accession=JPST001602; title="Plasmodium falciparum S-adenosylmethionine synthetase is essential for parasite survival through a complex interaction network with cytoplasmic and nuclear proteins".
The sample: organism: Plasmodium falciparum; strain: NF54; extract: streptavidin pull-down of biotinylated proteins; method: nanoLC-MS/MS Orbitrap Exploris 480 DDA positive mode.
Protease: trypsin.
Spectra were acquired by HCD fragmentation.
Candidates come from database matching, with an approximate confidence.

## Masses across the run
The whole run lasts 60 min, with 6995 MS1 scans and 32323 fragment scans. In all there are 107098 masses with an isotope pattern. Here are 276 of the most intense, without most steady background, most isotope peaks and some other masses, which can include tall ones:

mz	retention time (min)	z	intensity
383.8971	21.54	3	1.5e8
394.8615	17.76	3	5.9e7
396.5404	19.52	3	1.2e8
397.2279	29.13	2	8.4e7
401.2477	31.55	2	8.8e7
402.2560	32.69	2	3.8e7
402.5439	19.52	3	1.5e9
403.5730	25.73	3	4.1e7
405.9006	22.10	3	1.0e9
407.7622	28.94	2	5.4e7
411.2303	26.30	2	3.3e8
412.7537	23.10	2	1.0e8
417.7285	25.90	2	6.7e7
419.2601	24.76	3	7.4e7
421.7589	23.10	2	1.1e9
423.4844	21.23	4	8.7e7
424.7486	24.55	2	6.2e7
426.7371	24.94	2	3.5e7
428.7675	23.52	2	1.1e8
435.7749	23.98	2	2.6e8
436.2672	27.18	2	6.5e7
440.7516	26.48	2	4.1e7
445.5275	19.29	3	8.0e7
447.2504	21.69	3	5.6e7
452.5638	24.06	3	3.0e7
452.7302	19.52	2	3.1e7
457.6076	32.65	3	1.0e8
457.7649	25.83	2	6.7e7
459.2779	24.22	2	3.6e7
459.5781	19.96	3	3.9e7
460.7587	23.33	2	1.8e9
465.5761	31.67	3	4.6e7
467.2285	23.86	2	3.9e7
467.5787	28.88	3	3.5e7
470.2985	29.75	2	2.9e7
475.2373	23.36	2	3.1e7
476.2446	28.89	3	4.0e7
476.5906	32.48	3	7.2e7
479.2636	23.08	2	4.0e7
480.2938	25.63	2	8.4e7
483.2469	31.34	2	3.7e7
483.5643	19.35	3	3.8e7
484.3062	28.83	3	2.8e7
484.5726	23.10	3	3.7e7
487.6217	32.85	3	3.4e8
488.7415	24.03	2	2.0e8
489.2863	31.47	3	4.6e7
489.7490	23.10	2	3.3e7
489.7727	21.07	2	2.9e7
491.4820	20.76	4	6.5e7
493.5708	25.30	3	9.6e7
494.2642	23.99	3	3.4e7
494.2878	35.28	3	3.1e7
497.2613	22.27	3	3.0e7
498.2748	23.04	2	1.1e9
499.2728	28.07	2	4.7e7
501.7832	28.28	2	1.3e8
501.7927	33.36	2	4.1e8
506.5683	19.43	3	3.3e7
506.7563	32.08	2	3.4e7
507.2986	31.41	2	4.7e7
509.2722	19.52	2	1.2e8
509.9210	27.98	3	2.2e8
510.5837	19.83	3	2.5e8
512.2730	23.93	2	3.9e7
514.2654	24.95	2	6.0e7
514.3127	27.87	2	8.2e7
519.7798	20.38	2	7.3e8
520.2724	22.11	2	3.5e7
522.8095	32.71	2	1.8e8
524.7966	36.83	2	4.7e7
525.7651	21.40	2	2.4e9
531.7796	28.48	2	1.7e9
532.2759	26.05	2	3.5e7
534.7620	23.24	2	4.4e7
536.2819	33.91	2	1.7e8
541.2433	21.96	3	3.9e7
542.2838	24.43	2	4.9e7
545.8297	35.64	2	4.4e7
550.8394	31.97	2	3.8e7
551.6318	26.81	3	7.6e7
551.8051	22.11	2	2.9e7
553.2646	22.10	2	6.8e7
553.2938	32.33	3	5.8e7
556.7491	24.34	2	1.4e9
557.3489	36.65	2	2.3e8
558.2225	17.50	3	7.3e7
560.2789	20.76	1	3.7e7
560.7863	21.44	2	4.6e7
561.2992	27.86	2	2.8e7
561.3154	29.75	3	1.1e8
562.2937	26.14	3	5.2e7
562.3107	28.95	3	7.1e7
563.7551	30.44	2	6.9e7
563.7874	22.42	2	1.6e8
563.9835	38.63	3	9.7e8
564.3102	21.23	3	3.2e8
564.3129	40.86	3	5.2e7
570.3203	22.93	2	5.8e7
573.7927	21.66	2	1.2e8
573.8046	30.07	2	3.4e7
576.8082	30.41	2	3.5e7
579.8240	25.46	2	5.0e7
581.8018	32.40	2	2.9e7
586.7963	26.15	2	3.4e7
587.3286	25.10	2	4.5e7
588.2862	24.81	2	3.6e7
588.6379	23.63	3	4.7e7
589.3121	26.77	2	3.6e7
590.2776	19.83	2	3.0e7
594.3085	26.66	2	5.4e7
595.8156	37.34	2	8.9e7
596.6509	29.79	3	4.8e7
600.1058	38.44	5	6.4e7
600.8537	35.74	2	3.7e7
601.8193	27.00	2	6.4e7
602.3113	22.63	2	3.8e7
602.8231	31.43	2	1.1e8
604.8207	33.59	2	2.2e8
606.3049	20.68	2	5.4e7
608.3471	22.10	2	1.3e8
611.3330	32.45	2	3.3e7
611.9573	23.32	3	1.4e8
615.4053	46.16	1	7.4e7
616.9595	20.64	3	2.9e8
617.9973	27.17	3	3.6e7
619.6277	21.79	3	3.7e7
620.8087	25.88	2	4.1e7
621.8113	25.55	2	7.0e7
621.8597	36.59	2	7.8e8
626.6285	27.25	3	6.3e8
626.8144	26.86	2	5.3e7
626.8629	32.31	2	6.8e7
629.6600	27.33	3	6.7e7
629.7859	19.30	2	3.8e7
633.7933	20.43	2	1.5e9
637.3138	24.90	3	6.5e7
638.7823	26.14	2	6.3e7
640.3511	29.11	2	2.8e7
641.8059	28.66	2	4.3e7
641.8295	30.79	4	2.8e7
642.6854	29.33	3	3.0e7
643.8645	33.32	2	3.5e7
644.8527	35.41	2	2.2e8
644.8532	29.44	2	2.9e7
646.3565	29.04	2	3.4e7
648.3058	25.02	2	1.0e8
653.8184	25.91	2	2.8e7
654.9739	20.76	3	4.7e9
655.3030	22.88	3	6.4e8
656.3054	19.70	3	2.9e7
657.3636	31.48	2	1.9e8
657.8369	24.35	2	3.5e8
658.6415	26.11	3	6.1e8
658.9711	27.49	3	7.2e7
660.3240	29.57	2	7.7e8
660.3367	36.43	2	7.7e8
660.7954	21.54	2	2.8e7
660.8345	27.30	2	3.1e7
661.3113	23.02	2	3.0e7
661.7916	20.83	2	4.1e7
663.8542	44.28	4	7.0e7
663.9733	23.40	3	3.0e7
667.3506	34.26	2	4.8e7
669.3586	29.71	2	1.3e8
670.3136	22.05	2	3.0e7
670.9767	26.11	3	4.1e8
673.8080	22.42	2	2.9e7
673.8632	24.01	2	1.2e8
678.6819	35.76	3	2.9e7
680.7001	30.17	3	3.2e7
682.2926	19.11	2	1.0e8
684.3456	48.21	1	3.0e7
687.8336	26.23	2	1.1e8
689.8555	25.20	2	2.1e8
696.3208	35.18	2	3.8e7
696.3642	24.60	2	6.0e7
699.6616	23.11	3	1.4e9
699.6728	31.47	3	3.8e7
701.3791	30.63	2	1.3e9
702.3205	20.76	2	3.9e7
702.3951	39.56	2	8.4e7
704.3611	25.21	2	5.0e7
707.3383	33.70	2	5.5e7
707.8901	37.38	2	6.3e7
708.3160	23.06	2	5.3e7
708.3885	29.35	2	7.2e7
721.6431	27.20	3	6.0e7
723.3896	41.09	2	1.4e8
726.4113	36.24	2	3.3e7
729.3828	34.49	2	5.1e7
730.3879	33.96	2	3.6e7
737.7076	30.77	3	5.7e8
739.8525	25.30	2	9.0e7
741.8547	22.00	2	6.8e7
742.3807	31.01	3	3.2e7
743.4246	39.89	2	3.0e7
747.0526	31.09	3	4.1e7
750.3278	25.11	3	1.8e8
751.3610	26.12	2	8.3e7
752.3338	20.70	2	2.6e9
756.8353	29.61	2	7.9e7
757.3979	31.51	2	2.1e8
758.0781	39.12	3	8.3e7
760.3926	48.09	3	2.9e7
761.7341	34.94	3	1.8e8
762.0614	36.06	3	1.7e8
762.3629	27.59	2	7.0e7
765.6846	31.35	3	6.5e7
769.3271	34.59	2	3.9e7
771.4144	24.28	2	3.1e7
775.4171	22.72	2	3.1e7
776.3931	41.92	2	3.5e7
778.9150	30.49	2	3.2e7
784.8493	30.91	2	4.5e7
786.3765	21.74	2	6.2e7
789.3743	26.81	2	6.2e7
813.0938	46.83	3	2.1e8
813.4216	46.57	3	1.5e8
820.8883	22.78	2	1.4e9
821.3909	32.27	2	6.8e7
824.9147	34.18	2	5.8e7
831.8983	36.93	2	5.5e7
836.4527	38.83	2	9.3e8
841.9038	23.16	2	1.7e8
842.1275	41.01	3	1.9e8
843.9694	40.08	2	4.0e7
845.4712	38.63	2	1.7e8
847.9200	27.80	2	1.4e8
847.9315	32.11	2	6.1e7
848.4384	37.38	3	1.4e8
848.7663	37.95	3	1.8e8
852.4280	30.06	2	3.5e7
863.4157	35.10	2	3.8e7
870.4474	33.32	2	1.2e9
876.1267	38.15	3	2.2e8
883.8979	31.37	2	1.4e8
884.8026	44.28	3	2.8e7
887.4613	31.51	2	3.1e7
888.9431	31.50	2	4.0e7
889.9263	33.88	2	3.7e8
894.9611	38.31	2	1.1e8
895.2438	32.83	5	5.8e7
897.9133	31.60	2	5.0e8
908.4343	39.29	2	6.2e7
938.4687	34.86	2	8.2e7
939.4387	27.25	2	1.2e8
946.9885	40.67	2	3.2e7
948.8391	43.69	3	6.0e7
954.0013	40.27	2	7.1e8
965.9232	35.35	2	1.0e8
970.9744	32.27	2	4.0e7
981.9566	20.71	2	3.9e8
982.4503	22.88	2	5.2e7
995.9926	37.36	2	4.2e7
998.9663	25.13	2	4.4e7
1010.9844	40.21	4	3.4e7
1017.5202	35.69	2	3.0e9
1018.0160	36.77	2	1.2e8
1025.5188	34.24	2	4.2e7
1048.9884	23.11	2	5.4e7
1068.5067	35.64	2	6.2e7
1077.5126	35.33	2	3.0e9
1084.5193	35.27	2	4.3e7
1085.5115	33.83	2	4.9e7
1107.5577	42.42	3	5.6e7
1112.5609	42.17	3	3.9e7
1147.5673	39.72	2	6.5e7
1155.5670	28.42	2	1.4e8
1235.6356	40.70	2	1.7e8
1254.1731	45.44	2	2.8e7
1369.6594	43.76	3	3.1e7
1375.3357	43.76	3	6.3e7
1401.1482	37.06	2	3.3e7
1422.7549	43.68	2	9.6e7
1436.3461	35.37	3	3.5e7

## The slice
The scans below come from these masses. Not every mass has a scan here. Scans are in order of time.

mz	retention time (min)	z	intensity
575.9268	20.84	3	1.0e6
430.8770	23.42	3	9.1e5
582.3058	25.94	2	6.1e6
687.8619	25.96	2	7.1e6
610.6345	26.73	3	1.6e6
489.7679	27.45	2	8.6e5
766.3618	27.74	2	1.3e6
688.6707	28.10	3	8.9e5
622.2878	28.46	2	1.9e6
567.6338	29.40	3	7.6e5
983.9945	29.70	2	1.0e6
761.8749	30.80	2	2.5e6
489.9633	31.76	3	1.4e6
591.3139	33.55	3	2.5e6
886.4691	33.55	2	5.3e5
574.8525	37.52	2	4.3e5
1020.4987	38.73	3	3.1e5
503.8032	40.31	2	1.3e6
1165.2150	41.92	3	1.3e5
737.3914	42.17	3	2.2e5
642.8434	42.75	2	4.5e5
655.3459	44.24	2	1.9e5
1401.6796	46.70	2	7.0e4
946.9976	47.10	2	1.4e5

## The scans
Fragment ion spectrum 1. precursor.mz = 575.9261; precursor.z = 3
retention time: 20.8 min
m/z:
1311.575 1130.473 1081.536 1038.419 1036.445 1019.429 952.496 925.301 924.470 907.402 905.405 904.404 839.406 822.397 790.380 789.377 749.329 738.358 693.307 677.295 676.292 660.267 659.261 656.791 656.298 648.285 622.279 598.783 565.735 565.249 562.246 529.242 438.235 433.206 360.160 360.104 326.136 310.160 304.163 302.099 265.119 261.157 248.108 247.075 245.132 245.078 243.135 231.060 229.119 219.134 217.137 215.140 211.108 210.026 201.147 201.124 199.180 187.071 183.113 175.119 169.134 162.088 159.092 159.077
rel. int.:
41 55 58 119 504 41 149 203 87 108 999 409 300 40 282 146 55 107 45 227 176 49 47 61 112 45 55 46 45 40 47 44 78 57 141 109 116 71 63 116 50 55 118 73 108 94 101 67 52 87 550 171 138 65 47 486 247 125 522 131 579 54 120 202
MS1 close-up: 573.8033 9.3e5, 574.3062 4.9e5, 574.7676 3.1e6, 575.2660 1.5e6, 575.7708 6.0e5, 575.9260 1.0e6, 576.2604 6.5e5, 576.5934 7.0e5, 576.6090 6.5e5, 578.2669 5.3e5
Peptide candidates:
#1 EVDADDEITYHYQK [99%]
Fragment matches: 201.12 = a2, 211.11 = b2-18, 229.12 = b2, 326.14 = b3-18, 438.24 = y3, 598.78 = y9^2+, 656.30 = y10^2+, 738.36 = y5, 749.33 = y12^2+, 839.41 = y6, 952.50 = y7, 1081.54 = y8

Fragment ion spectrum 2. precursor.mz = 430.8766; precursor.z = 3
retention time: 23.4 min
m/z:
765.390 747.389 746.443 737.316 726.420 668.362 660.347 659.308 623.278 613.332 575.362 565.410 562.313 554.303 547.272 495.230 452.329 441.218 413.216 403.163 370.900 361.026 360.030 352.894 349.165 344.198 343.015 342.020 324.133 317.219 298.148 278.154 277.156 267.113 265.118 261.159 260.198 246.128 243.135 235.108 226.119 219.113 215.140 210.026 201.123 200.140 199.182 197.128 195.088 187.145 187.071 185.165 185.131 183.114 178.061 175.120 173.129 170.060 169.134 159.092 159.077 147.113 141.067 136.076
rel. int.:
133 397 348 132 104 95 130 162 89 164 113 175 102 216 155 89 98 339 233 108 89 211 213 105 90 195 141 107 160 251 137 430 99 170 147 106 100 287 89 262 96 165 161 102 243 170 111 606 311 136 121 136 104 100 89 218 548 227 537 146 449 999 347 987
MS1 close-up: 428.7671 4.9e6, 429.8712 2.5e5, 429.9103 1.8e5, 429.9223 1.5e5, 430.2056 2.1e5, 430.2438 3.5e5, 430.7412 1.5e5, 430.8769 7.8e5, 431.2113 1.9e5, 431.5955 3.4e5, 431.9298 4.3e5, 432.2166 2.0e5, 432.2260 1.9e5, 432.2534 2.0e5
Peptide candidates:
#1 GEGHELNLYMK [95%]
Fragment matches: 136.08 = Imm-Y, 147.11 = y1, 159.08 = a2, 187.07 = b2, 278.15 = y2, 324.13 = internal EGH, 441.22 = y3, 554.30 = y4, 623.28 = b6, 737.32 = b7

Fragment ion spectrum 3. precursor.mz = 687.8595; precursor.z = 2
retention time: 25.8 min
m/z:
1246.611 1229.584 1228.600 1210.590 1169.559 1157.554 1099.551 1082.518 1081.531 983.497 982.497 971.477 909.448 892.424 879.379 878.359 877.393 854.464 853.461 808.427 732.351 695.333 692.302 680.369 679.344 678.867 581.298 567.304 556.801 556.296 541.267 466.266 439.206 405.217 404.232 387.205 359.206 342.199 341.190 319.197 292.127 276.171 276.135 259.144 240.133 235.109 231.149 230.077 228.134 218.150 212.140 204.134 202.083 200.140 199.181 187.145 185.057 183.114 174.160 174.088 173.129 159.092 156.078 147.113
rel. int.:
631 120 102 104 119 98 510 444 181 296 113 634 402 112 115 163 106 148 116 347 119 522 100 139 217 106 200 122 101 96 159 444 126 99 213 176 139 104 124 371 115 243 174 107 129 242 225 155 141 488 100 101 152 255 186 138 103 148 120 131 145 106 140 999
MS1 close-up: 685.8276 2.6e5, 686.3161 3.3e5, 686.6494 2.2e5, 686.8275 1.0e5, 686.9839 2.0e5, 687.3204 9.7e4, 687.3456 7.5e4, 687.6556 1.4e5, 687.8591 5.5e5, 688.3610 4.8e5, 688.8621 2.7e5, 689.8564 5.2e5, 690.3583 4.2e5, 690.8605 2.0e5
Peptide candidates:
#1 KFQYINDFTAK [99%]
Fragment matches: 147.11 = y1, 200.14 = y2-18, 202.08 = internal ND-28, 218.15 = y2, 228.13 = internal IN, 230.08 = internal ND, 259.14 = b2-17, 276.14 = internal FQ, 276.17 = b2, 292.13 = internal QY, 319.20 = y3, 387.21 = b3-17, 404.23 = b3, 466.27 = y4, 541.27 = y9-18^2+, 581.30 = y5, 679.34 = precursor-17^2+, 680.37 = b5, 695.33 = y6, 808.43 = y7, 892.42 = b7-17, 909.45 = b7, 971.48 = y8, 1081.53 = y9-18, 1082.52 = y9-17, 1099.55 = y9, 1157.55 = b9, 1210.59 = b10-18, 1228.60 = b10, 1229.58 = y10-17, 1246.61 = y10

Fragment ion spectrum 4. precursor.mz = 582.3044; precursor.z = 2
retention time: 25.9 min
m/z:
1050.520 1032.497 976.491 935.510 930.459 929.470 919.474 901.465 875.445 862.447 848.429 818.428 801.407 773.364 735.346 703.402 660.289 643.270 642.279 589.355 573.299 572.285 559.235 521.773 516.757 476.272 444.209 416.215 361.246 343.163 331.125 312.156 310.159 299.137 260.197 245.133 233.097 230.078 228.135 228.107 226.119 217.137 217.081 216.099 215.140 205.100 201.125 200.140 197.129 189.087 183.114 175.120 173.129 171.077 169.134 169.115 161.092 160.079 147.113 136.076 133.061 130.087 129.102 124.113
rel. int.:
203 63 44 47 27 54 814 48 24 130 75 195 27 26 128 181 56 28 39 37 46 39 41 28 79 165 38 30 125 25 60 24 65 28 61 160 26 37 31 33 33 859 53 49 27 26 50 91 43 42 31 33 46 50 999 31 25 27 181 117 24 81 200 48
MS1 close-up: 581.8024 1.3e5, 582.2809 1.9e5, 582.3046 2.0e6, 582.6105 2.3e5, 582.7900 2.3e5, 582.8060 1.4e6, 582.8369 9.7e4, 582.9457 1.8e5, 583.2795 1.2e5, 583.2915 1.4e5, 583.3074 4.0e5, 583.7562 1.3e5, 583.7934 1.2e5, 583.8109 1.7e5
Peptide candidates:
#1 LMTDNIDTLK [99%]
Fragment matches: 129.10 = y1-18, 130.09 = y1-17, 147.11 = y1, 189.09 = internal TD-28, 197.13 = internal TL-18, 200.14 = internal NI-28, 205.10 = internal MT-28, 215.14 = internal TL, 217.08 = internal TD, 217.14 = a2, 228.14 = internal NI, 230.08 = internal DN, 233.10 = internal MT, 245.13 = b2, 260.20 = y2, 331.13 = internal TDN, 343.16 = internal DNI, 361.25 = y3, 444.21 = internal TDNI, 476.27 = y4, 516.76 = y9-18^2+, 573.30 = precursor-18^2+, 589.36 = y5, 703.40 = y6, 801.41 = y7-17, 818.43 = y7, 901.47 = y8-18, 919.47 = y8, 1032.50 = y9-18, 1050.52 = y9

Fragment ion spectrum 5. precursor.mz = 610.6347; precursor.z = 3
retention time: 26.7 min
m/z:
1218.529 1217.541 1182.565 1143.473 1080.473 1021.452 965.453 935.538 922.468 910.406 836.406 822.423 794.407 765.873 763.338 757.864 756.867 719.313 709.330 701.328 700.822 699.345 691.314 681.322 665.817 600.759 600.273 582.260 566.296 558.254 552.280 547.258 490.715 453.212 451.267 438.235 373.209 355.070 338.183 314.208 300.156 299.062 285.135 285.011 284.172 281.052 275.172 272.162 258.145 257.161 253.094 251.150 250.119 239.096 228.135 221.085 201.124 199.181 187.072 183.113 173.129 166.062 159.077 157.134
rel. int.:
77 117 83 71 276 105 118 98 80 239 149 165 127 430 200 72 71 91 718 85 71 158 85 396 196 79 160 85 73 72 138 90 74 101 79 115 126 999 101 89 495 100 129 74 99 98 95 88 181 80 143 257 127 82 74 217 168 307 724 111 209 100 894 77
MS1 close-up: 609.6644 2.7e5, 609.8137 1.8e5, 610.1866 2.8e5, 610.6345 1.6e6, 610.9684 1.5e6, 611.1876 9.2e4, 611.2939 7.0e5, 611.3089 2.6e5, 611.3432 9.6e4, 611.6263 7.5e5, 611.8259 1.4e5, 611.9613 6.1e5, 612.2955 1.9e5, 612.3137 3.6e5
Peptide candidates:
#1 DALISLHDEHFNYQK [99%]
Fragment matches: 159.08 = a2, 173.13 = internal IS-28, 183.11 = internal IS-18, 187.07 = b2, 201.12 = internal IS, 253.09 = internal HD, 257.16 = y2-18, 258.15 = y2-17, 272.16 = a3, 275.17 = y2, 285.14 = internal HF, 300.16 = b3, 314.21 = internal LIS, 338.18 = internal SLH, 438.24 = y3, 453.21 = internal SLHD, 552.28 = y4, 600.27 = y9-18^2+, 600.76 = y9-17^2+, 665.82 = y10^2+, 699.35 = y5, 700.82 = y11-17^2+, 701.33 = y11-17^2+ isotope, 709.33 = y11^2+, 756.87 = y12-18^2+, 765.87 = y12^2+, 822.42 = y13^2+, 836.41 = y6, 965.45 = y7, 1080.47 = y8, 1217.54 = y9
Probable second peptide in the scan: LHLSDDIQFYSNDHK, 3+, precursor 611.29. Ions: 251.15 = b2, 284.17 = y2, 451.27 = b4, 566.30 = b5, 681.32 = b6, 763.34 = y6, 794.41 = b7, 910.41 = y7, 922.47 = b8

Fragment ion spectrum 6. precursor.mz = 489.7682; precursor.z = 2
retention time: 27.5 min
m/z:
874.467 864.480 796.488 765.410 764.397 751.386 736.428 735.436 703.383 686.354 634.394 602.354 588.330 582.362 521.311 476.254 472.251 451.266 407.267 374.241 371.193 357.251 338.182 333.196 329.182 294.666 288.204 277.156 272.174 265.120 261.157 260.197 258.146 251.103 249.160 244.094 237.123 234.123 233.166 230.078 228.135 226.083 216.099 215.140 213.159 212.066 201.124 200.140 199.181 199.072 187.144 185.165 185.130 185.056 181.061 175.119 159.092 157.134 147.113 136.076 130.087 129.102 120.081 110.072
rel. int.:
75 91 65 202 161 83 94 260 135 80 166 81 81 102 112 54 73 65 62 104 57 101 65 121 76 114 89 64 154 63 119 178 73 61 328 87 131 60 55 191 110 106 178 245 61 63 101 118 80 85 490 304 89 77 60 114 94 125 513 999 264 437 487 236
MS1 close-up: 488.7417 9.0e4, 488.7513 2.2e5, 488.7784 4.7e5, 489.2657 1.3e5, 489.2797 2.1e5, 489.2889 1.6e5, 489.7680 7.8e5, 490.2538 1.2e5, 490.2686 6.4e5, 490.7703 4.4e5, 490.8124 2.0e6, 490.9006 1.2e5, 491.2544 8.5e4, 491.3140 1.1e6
Peptide candidates:
#1 NETLNFLK [75%]
#2 NETLNFIK [20%]
These differ only by I and L, which have the same mass.
Fragment matches, taking the likeliest candidate: 120.08 = Imm-F, 129.10 = y1-18, 130.09 = y1-17, 147.11 = y1, 216.10 = a2, 226.08 = b2-18, 244.09 = b2, 260.20 = y2, 261.16 = y4^2+, 329.18 = internal TLN, 407.27 = y3, 476.25 = internal TLNF, 521.31 = y4, 634.39 = y5, 735.44 = y6, 864.48 = y7

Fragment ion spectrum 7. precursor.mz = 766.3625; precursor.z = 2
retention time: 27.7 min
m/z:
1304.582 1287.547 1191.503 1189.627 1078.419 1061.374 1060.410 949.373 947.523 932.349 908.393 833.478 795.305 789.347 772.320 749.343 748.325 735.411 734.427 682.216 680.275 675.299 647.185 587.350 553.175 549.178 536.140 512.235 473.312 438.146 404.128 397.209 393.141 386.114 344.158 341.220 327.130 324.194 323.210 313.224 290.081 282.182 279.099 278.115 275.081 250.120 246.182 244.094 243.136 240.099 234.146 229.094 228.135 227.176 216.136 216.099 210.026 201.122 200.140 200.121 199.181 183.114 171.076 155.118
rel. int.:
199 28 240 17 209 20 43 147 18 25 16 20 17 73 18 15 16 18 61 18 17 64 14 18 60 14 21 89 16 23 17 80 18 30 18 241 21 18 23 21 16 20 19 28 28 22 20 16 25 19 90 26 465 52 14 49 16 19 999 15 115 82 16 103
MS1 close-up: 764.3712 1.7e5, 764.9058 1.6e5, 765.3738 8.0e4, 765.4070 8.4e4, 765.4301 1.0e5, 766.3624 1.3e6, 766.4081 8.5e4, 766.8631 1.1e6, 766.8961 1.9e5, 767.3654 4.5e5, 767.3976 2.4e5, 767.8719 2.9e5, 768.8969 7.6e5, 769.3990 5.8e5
Peptide candidates:
#1 NILLEC(cam)NYDYSK [99%]
Fragment matches: 199.18 = internal IL-28, 200.14 = a2, 216.14 = y2-18, 227.18 = internal IL, 228.14 = b2, 234.15 = y2, 243.14 = internal LE, 250.12 = internal NY-28, 275.08 = internal C(cam)N, 278.12 = internal NY, 279.10 = internal YD, 290.08 = internal EC(cam), 313.22 = a3, 323.21 = b3-18, 324.19 = b3-17, 341.22 = b3, 393.14 = internal NYD, 397.21 = y3, 438.15 = internal C(cam)NY, 512.24 = y4, 553.18 = internal C(cam)NYD, 675.30 = y5, 772.32 = y6-17, 789.35 = y6, 932.35 = y7-17, 949.37 = y7, 1060.41 = y8-18, 1078.42 = y8, 1191.50 = y9, 1304.58 = y10

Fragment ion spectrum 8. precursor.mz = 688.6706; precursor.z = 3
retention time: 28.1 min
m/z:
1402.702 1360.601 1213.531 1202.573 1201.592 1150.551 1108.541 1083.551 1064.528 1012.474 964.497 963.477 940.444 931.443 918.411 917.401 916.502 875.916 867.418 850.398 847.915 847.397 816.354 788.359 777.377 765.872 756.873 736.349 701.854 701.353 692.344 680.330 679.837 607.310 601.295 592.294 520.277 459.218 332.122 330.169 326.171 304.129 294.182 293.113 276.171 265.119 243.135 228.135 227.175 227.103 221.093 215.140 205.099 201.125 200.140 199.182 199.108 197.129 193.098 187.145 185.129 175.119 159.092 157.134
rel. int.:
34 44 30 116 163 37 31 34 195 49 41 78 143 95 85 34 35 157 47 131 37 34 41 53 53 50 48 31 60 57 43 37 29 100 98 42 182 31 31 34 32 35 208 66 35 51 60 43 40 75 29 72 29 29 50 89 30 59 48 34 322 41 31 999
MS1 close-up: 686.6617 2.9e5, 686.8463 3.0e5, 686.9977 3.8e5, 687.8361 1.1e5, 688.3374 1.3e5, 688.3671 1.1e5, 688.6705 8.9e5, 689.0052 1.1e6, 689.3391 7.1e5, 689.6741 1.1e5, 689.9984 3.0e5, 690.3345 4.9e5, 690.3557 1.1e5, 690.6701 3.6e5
Peptide candidates:
#1 ALEGYESLHTINESPEFK [99%]
Fragment matches: 157.13 = a2, 185.13 = b2, 187.15 = internal TI-28, 193.10 = internal GY-28, 197.13 = internal TI-18, 199.11 = internal PE-28, 200.14 = internal IN-28, 201.13 = internal SL, 215.14 = internal TI, 221.09 = internal GY, 227.10 = internal PE, 228.14 = internal IN, 243.14 = internal LE, 265.12 = internal YE-28, 276.17 = y2-18, 293.11 = internal YE, 294.18 = y2, 330.17 = internal ESL, 520.28 = y4, 592.29 = y10-18^2+, 601.30 = y10^2+, 607.31 = y5, 692.34 = y12-18^2+, 701.35 = y12^2+, 701.85 = y12^2+ isotope, 736.35 = y6, 756.87 = y13-18^2+, 765.87 = y13^2+, 847.40 = y14^2+, 850.40 = y7, 875.92 = y15^2+, 931.44 = y16-18^2+, 940.44 = y16^2+, 963.48 = y8, 1064.53 = y9, 1201.59 = y10

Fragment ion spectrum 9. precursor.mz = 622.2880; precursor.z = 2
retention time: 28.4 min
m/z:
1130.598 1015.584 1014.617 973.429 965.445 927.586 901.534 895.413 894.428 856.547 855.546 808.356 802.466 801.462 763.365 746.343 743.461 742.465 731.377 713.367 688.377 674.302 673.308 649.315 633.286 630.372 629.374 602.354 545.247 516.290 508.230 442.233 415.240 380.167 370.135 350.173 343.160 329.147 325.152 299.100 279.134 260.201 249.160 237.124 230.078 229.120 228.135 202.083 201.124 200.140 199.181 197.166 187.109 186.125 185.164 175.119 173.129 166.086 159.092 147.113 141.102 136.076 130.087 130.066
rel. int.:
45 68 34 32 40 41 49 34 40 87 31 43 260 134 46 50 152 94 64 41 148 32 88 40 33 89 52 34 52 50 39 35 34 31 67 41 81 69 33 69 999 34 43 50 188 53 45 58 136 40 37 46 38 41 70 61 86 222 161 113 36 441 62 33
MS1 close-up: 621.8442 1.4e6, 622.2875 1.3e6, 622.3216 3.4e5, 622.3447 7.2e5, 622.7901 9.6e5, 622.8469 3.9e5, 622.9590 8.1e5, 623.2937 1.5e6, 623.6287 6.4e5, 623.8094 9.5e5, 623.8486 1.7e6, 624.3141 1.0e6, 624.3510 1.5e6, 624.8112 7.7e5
Peptide candidates: no peptide assigned

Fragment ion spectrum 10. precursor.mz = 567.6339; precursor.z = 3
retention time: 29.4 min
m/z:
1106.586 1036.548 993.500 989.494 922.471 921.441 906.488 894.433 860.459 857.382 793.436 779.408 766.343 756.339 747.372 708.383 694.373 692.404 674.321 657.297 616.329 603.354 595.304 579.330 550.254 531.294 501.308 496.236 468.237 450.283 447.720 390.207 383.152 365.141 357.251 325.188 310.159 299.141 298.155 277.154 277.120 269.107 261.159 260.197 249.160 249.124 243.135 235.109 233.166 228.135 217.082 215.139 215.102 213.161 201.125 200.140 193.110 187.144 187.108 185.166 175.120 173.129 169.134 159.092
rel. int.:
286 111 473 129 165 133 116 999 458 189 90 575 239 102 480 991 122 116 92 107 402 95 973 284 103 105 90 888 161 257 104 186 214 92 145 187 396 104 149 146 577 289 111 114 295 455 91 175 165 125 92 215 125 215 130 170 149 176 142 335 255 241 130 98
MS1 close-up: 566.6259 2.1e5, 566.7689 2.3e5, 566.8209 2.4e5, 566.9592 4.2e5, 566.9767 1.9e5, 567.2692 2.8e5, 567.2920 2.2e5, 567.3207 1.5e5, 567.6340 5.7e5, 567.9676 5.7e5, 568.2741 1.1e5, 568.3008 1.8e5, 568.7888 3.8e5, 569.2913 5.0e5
Peptide candidates:
#1 HMNIVLVDAEEFRK [99%]
Fragment matches: 185.17 = internal IV-28, 187.11 = internal VD-28, 200.14 = internal NI-28, 213.16 = internal IV, 215.10 = internal VD, 228.14 = internal NI, 249.12 = internal EF-28, 269.11 = b2, 277.12 = internal EF, 298.16 = b5^2+, 365.14 = b3-18, 383.15 = b3, 390.21 = y6^2+, 447.72 = y7^2+, 450.28 = y3, 468.24 = a4, 496.24 = b4, 579.33 = y4, 595.30 = b5, 708.38 = b6, 779.41 = y6, 894.43 = y7, 1106.59 = y9

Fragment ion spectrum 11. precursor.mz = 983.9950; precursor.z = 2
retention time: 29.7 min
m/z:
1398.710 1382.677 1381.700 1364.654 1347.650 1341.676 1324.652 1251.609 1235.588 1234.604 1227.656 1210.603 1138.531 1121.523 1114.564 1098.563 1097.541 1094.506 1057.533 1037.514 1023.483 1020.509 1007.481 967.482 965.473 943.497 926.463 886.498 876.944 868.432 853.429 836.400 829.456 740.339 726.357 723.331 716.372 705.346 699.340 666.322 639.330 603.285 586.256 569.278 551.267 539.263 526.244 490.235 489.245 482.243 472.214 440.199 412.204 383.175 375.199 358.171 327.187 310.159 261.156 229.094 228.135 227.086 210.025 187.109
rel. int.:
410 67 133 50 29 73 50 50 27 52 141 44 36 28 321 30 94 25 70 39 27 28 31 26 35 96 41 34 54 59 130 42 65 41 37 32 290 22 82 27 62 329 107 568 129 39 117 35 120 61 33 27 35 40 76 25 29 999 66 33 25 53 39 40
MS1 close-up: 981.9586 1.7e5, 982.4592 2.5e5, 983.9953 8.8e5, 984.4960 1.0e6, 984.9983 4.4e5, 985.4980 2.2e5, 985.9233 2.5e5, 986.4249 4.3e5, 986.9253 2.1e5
Peptide candidates:
#1 DVK(bio)GNLGNNILNNNNK [90%]
Fragment matches: 187.11 = a2, 228.14 = internal NL, 229.09 = internal NN, 261.16 = y2, 358.17 = y3-17, 375.20 = y3, 412.20 = internal K(bio)G, 472.21 = y4-17, 489.25 = y4, 526.24 = internal K(bio)GN, 551.27 = b3-18, 569.28 = b3, 586.26 = y5-17, 603.29 = y5, 639.33 = internal K(bio)GNL, 699.34 = y6-17, 716.37 = y6, 740.34 = b5, 829.46 = y7, 836.40 = b6-17, 853.43 = b6, 868.43 = y14-17^2+, 876.94 = y14^2+, 926.46 = y15^2+, 943.50 = y8, 1007.48 = b8-17, 1057.53 = y9, 1097.54 = y10-17, 1114.56 = y10, 1121.52 = b9-17, 1138.53 = b9, 1210.60 = y11-17, 1227.66 = y11, 1234.60 = b10-17, 1251.61 = b10, 1324.65 = y12-17, 1341.68 = y12, 1381.70 = y13-17, 1398.71 = y13

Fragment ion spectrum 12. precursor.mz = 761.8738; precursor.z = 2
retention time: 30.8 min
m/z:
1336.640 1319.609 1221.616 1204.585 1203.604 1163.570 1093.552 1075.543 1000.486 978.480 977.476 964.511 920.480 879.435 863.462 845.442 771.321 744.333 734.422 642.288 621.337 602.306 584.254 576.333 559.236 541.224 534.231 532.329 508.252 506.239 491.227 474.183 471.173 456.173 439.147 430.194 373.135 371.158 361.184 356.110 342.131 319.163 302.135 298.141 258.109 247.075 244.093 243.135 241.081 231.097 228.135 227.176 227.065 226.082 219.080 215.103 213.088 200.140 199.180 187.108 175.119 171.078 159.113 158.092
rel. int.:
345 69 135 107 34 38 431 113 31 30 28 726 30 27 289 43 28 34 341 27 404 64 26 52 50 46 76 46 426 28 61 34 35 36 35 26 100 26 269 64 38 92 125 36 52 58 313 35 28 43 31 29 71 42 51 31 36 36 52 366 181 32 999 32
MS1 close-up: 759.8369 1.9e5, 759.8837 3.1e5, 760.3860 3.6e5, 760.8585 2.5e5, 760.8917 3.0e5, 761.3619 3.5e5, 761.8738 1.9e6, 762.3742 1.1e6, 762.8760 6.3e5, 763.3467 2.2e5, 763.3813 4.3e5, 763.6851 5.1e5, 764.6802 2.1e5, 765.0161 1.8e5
Peptide candidates:
#1 SVDQETEIIFGER [99%]
Fragment matches: 158.09 = y1-17, 159.11 = a2, 175.12 = y1, 187.11 = b2, 199.18 = internal II-28, 213.09 = internal ET-18, 215.10 = internal VD, 227.18 = internal II, 231.10 = internal ET, 243.14 = internal EI, 244.09 = internal DQ, 258.11 = internal QE, 302.14 = b3, 361.18 = y3, 373.14 = internal DQE, 430.19 = b4, 474.18 = internal DQET, 491.23 = y4-17, 508.25 = y4, 541.22 = b5-18, 559.24 = b5, 602.31 = y10-18^2+, 621.34 = y5, 734.42 = y6, 771.32 = b7-18, 863.46 = y7, 964.51 = y8, 1075.54 = y9-18, 1093.55 = y9, 1203.60 = y10-18, 1204.59 = y10-17, 1221.62 = y10, 1319.61 = y11-17, 1336.64 = y11

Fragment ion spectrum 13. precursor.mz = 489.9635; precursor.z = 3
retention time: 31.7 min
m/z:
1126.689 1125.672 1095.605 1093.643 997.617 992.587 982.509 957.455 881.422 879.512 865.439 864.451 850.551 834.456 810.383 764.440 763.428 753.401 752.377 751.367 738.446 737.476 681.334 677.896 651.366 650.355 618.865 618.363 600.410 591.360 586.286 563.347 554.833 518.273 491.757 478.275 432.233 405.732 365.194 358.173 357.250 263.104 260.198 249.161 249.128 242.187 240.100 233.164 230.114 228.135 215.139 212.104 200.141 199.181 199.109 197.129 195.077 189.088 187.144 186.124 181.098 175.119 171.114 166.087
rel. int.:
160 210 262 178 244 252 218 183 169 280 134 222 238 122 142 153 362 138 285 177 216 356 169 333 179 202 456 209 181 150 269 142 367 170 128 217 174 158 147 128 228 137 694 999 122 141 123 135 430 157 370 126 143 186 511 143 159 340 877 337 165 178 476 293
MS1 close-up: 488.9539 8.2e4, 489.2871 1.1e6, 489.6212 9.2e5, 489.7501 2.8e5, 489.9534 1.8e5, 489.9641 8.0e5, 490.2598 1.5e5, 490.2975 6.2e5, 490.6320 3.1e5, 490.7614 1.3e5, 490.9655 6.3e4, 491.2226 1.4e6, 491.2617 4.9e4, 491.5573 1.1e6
Peptide candidates:
#1 ITQQFLHNIIIK [99%]
Fragment matches: 187.14 = y3^2+, 197.13 = b2-18, 215.14 = b2, 242.19 = y2-18, 260.20 = y2, 358.17 = internal TQQ, 365.19 = internal LHN, 478.28 = internal LHNI, 491.76 = b8^2+, 554.83 = y9-17^2+, 563.35 = y9^2+, 600.41 = y5, 618.87 = y10-17^2+, 677.90 = y11^2+, 737.48 = y6, 850.55 = y7, 982.51 = b8, 997.62 = y8, 1095.61 = b9, 1125.67 = y9

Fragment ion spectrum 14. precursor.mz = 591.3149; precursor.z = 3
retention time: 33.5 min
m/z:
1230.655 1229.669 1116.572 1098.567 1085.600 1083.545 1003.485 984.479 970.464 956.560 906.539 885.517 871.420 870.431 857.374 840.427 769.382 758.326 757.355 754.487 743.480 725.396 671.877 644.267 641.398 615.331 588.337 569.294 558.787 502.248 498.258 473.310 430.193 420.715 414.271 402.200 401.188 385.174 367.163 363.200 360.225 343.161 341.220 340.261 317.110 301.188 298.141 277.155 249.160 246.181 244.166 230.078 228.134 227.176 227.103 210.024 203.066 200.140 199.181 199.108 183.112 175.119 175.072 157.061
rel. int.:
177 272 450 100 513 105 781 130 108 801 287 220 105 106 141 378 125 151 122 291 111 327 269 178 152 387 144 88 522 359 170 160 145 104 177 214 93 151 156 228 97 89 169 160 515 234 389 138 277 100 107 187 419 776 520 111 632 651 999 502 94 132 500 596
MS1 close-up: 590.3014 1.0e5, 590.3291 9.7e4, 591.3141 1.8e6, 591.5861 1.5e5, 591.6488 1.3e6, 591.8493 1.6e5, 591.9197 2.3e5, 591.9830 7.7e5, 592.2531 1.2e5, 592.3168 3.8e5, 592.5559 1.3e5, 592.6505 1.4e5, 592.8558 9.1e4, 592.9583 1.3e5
Peptide candidates:
#1 SDNIILLYDHDLNVK [99%]
Fragment matches: 175.07 = a2, 203.07 = b2, 246.18 = y2, 317.11 = b3, 340.26 = internal IIL, 341.22 = internal NII, 343.16 = internal DNI, 360.23 = y3, 363.20 = y6^2+, 402.20 = a4, 420.72 = y7^2+, 430.19 = b4, 473.31 = y4, 502.25 = y8^2+, 558.79 = y9^2+, 588.34 = y5, 615.33 = y10^2+, 671.88 = y11^2+, 725.40 = y6, 840.43 = y7, 1003.49 = y8, 1098.57 = y9-18, 1116.57 = y9

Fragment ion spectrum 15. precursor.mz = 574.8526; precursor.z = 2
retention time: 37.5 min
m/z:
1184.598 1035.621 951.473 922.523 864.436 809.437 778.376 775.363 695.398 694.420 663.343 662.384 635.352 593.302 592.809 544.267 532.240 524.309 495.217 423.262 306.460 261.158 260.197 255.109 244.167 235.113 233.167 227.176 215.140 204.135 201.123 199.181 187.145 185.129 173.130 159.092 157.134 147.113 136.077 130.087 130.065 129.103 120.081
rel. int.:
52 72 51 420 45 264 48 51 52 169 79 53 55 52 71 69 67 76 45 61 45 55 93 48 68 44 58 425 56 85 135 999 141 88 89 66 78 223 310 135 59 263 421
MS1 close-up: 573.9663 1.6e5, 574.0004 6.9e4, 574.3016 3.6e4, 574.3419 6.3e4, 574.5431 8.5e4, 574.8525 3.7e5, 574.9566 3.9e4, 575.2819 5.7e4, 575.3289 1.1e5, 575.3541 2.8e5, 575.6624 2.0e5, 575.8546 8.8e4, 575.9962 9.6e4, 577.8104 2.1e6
Peptide candidates:
#1 LLLDGLTYIK [99%]
Fragment matches: 129.10 = y1-18, 130.09 = y1-17, 136.08 = Imm-Y, 147.11 = y1, 187.15 = internal LT-28, 199.18 = a2, 215.14 = internal LT, 227.18 = b2, 260.20 = y2, 423.26 = y3, 524.31 = y4, 694.42 = y6, 809.44 = y7, 922.52 = y8, 1035.62 = y9

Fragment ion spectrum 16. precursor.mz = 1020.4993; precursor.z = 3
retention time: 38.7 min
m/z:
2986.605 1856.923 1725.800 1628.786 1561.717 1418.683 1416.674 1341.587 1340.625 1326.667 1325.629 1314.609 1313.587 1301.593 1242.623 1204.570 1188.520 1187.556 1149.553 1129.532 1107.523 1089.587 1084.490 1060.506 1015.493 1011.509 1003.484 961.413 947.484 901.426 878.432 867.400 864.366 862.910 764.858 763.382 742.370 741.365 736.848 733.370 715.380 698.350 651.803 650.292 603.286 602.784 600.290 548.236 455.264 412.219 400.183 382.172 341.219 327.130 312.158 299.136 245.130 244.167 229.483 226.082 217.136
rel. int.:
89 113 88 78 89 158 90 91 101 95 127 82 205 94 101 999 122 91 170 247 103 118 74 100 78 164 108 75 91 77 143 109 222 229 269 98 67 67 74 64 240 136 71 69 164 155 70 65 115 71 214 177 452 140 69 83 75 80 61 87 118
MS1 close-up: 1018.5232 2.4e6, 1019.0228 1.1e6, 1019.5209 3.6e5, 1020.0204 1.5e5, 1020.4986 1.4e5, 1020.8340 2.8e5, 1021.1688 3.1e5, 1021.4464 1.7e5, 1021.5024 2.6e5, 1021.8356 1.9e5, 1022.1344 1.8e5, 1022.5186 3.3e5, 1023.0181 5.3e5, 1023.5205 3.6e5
Peptide candidates:
#1 GPSGTPYEGGHFILDITIPNDYPYNPPK [90%]
Fragment matches: 244.17 = y2, 299.14 = b4, 327.13 = internal PND, 341.22 = y3, 382.17 = b5-18, 400.18 = b5, 455.26 = y4, 602.78 = y10^2+, 603.29 = y10^2+ isotope, 698.35 = y6-17, 715.38 = y6, 764.86 = b15^2+, 862.91 = b17-18^2+, 878.43 = y7, 1107.52 = y9, 1187.56 = y10-17, 1204.57 = y10, 1418.68 = y12, 1628.79 = y14-18

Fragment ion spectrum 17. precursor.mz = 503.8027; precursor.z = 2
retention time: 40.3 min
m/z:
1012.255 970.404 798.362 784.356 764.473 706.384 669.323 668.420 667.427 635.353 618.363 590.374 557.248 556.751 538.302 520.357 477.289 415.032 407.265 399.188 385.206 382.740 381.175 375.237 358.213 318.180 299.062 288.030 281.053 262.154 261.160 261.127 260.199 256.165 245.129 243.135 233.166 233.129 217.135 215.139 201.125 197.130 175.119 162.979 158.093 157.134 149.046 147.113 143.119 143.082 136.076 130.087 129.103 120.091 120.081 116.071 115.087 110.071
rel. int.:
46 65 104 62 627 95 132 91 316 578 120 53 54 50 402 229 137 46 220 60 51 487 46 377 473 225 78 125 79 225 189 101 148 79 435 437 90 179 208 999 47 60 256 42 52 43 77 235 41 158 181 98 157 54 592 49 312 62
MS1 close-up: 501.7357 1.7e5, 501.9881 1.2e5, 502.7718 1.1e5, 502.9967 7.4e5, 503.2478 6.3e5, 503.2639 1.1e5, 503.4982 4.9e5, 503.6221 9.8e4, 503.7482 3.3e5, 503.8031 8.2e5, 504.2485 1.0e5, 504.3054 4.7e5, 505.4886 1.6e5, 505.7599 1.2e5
Peptide candidates:
#1 LEPFLFLK [95%]
Fragment matches: 120.08 = Imm-F, 129.10 = y1-18, 130.09 = y1-17, 147.11 = y1, 215.14 = a2, 243.14 = b2, 260.20 = y2, 358.21 = internal PFL, 382.74 = y6^2+, 407.27 = y3, 520.36 = y4, 667.43 = y5, 764.47 = y6

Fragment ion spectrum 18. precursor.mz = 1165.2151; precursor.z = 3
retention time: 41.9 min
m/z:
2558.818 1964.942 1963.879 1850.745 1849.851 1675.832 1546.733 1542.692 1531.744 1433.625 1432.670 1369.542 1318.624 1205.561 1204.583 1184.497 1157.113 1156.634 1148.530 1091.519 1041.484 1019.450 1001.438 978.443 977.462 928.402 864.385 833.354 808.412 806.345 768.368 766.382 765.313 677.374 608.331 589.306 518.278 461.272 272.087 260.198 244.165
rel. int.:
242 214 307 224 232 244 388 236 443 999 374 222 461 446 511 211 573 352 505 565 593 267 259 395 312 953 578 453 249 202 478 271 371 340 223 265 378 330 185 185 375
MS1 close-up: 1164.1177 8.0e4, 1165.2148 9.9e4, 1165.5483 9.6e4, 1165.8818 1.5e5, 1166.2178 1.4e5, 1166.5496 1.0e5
Peptide candidates:
#1 TFESHYVNLLNNVNSNTLDNYLC(cam)C(cam)FSNIK [99%]
Fragment matches: 260.20 = y2, 461.27 = y4, 608.33 = y5, 765.31 = b6, 766.38 = b13^2+, 768.37 = y6, 864.39 = b7, 928.40 = y7, 978.44 = b8, 1041.48 = y8, 1091.52 = b9, 1204.58 = b10, 1318.62 = b11, 1432.67 = b12, 1433.63 = y11, 1531.74 = b13, 1546.73 = y12

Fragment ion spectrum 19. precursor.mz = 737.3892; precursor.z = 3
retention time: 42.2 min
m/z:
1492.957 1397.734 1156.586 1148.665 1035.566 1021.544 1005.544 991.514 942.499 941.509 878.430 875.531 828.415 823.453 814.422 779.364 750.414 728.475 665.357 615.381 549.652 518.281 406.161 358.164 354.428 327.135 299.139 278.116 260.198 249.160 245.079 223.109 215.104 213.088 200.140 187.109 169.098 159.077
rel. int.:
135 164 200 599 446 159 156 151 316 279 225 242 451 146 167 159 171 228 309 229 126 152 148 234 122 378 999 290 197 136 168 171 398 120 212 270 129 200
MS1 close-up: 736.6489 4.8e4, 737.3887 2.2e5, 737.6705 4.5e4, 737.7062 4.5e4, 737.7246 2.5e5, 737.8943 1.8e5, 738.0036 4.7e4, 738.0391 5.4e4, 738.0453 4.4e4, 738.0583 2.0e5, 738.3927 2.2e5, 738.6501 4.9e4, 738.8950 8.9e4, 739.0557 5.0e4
Peptide candidates:
#1 VDLEIDKVDELLYFEEIK [90%]
Fragment matches: 187.11 = a2, 215.10 = b2, 260.20 = y2, 358.16 = internal DLE, 406.16 = internal FEE, 518.28 = y4, 665.36 = y5, 828.42 = y6, 941.51 = y7, 1156.59 = b10, 1397.73 = y11

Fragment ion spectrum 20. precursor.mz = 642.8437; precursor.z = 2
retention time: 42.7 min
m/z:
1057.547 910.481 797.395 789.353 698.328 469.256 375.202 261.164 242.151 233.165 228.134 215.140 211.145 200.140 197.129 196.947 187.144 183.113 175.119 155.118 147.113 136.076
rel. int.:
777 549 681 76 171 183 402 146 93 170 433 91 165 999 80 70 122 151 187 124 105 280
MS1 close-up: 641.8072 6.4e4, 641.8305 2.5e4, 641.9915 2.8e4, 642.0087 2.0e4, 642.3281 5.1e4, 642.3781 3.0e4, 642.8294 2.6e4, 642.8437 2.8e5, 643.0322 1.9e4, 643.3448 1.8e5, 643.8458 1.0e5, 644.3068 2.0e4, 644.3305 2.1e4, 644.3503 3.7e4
Peptide candidates:
#1 NLFIVNDFFR [99%]
Fragment matches: 175.12 = y1, 200.14 = a2, 228.13 = b2, 375.20 = b3, 469.26 = y3, 698.33 = y5, 797.40 = y6, 910.48 = y7, 1057.55 = y8

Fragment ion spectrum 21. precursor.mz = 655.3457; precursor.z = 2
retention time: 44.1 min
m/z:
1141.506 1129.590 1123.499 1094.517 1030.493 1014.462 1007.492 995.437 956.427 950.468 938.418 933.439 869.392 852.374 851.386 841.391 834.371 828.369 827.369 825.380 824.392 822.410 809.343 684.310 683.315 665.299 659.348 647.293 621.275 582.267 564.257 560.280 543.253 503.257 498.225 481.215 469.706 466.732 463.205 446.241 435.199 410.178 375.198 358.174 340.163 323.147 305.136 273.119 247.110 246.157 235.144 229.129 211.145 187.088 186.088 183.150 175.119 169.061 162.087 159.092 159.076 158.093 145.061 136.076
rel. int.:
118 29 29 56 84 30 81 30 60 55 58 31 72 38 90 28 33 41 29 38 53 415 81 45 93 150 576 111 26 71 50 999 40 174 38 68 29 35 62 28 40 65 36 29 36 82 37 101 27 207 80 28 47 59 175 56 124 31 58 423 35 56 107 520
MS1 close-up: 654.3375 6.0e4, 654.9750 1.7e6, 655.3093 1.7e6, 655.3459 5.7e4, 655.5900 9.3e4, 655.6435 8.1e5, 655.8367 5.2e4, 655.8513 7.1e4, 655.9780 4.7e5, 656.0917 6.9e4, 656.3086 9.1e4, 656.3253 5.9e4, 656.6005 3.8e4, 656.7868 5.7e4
Peptide candidates: unknown
Seems to contain ions of: NAHSATTWSGQYVGGAEAR, 3+, precursor 654.98. Ions: 175.12 = y1, 186.09 = b2, 246.16 = y2, 323.15 = b3, 375.20 = y3, 410.18 = b4, 481.22 = b5, 503.26 = y5, 560.28 = y6, 582.27 = b6, 659.35 = y7, 683.32 = b7, 822.41 = y8, 869.39 = b8, 950.47 = y9, 956.43 = b9, 1007.49 = y10, 1094.52 = y11, 1141.51 = b11

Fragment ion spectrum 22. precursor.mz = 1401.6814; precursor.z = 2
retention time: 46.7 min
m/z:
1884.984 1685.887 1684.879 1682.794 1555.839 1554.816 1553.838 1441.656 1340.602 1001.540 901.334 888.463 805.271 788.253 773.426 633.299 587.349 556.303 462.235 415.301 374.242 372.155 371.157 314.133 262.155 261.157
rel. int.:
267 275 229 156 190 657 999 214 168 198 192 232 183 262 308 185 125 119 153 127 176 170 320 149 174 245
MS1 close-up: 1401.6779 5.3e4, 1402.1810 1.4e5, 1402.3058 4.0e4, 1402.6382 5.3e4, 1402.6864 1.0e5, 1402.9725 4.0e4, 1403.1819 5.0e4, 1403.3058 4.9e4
Peptide candidates:
#1 NTGEC(cam)NEISLMPINDLIDWNVINK [90%]
Fragment matches: 261.16 = y2, 374.24 = y3, 587.35 = y5, 773.43 = y6, 788.25 = b7-17, 805.27 = b7, 888.46 = y7, 901.33 = b8-17, 1001.54 = y8, 1441.66 = b13-18, 1553.84 = y13, 1684.88 = y14, 1685.89 = y14 isotope, 1884.98 = y16

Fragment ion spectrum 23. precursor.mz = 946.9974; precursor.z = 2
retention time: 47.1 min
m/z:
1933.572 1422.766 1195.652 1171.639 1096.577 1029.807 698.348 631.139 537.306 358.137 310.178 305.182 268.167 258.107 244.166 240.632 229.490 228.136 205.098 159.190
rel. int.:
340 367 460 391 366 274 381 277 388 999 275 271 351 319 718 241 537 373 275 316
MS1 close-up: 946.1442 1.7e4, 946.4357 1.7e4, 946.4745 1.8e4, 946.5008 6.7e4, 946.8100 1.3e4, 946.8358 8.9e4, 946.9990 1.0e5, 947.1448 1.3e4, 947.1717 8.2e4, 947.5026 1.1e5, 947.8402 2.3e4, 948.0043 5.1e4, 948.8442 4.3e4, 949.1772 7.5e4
Peptide candidates:
#1 NDQLNIVTDMIVNLYK [90%]
Fragment matches: 228.14 = internal LN, 310.18 = y2, 358.14 = b3, 537.31 = y4, 698.35 = b6, 1096.58 = y9, 1195.65 = y10, 1422.77 = y12

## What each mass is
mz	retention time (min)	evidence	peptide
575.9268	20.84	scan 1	EVDADDEITYHYQK
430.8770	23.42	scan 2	GEGHELNLYMK
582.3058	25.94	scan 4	LMTDNIDTLK
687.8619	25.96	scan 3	KFQYINDFTAK
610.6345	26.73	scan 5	DALISLHDEHFNYQK
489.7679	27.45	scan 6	NETLNFLK (I or L uncertain)
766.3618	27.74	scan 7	NILLEC(cam)NYDYSK
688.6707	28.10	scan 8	ALEGYESLHTINESPEFK
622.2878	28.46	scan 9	not assigned
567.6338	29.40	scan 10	HMNIVLVDAEEFRK
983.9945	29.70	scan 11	DVK(bio)GNLGNNILNNNNK
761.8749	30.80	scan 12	SVDQETEIIFGER
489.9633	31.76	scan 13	ITQQFLHNIIIK
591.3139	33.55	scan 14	SDNIILLYDHDLNVK
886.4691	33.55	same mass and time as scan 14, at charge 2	SDNIILLYDHDLNVK
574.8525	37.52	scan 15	LLLDGLTYIK
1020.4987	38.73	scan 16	GPSGTPYEGGHFILDITIPNDYPYNPPK
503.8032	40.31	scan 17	LEPFLFLK
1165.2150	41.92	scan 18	TFESHYVNLLNNVNSNTLDNYLC(cam)C(cam)FSNIK
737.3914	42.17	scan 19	VDLEIDKVDELLYFEEIK
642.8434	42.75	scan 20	NLFIVNDFFR
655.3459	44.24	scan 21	not assigned
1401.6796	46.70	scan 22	NTGEC(cam)NEISLMPINDLIDWNVINK
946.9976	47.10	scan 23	NDQLNIVTDMIVNLYK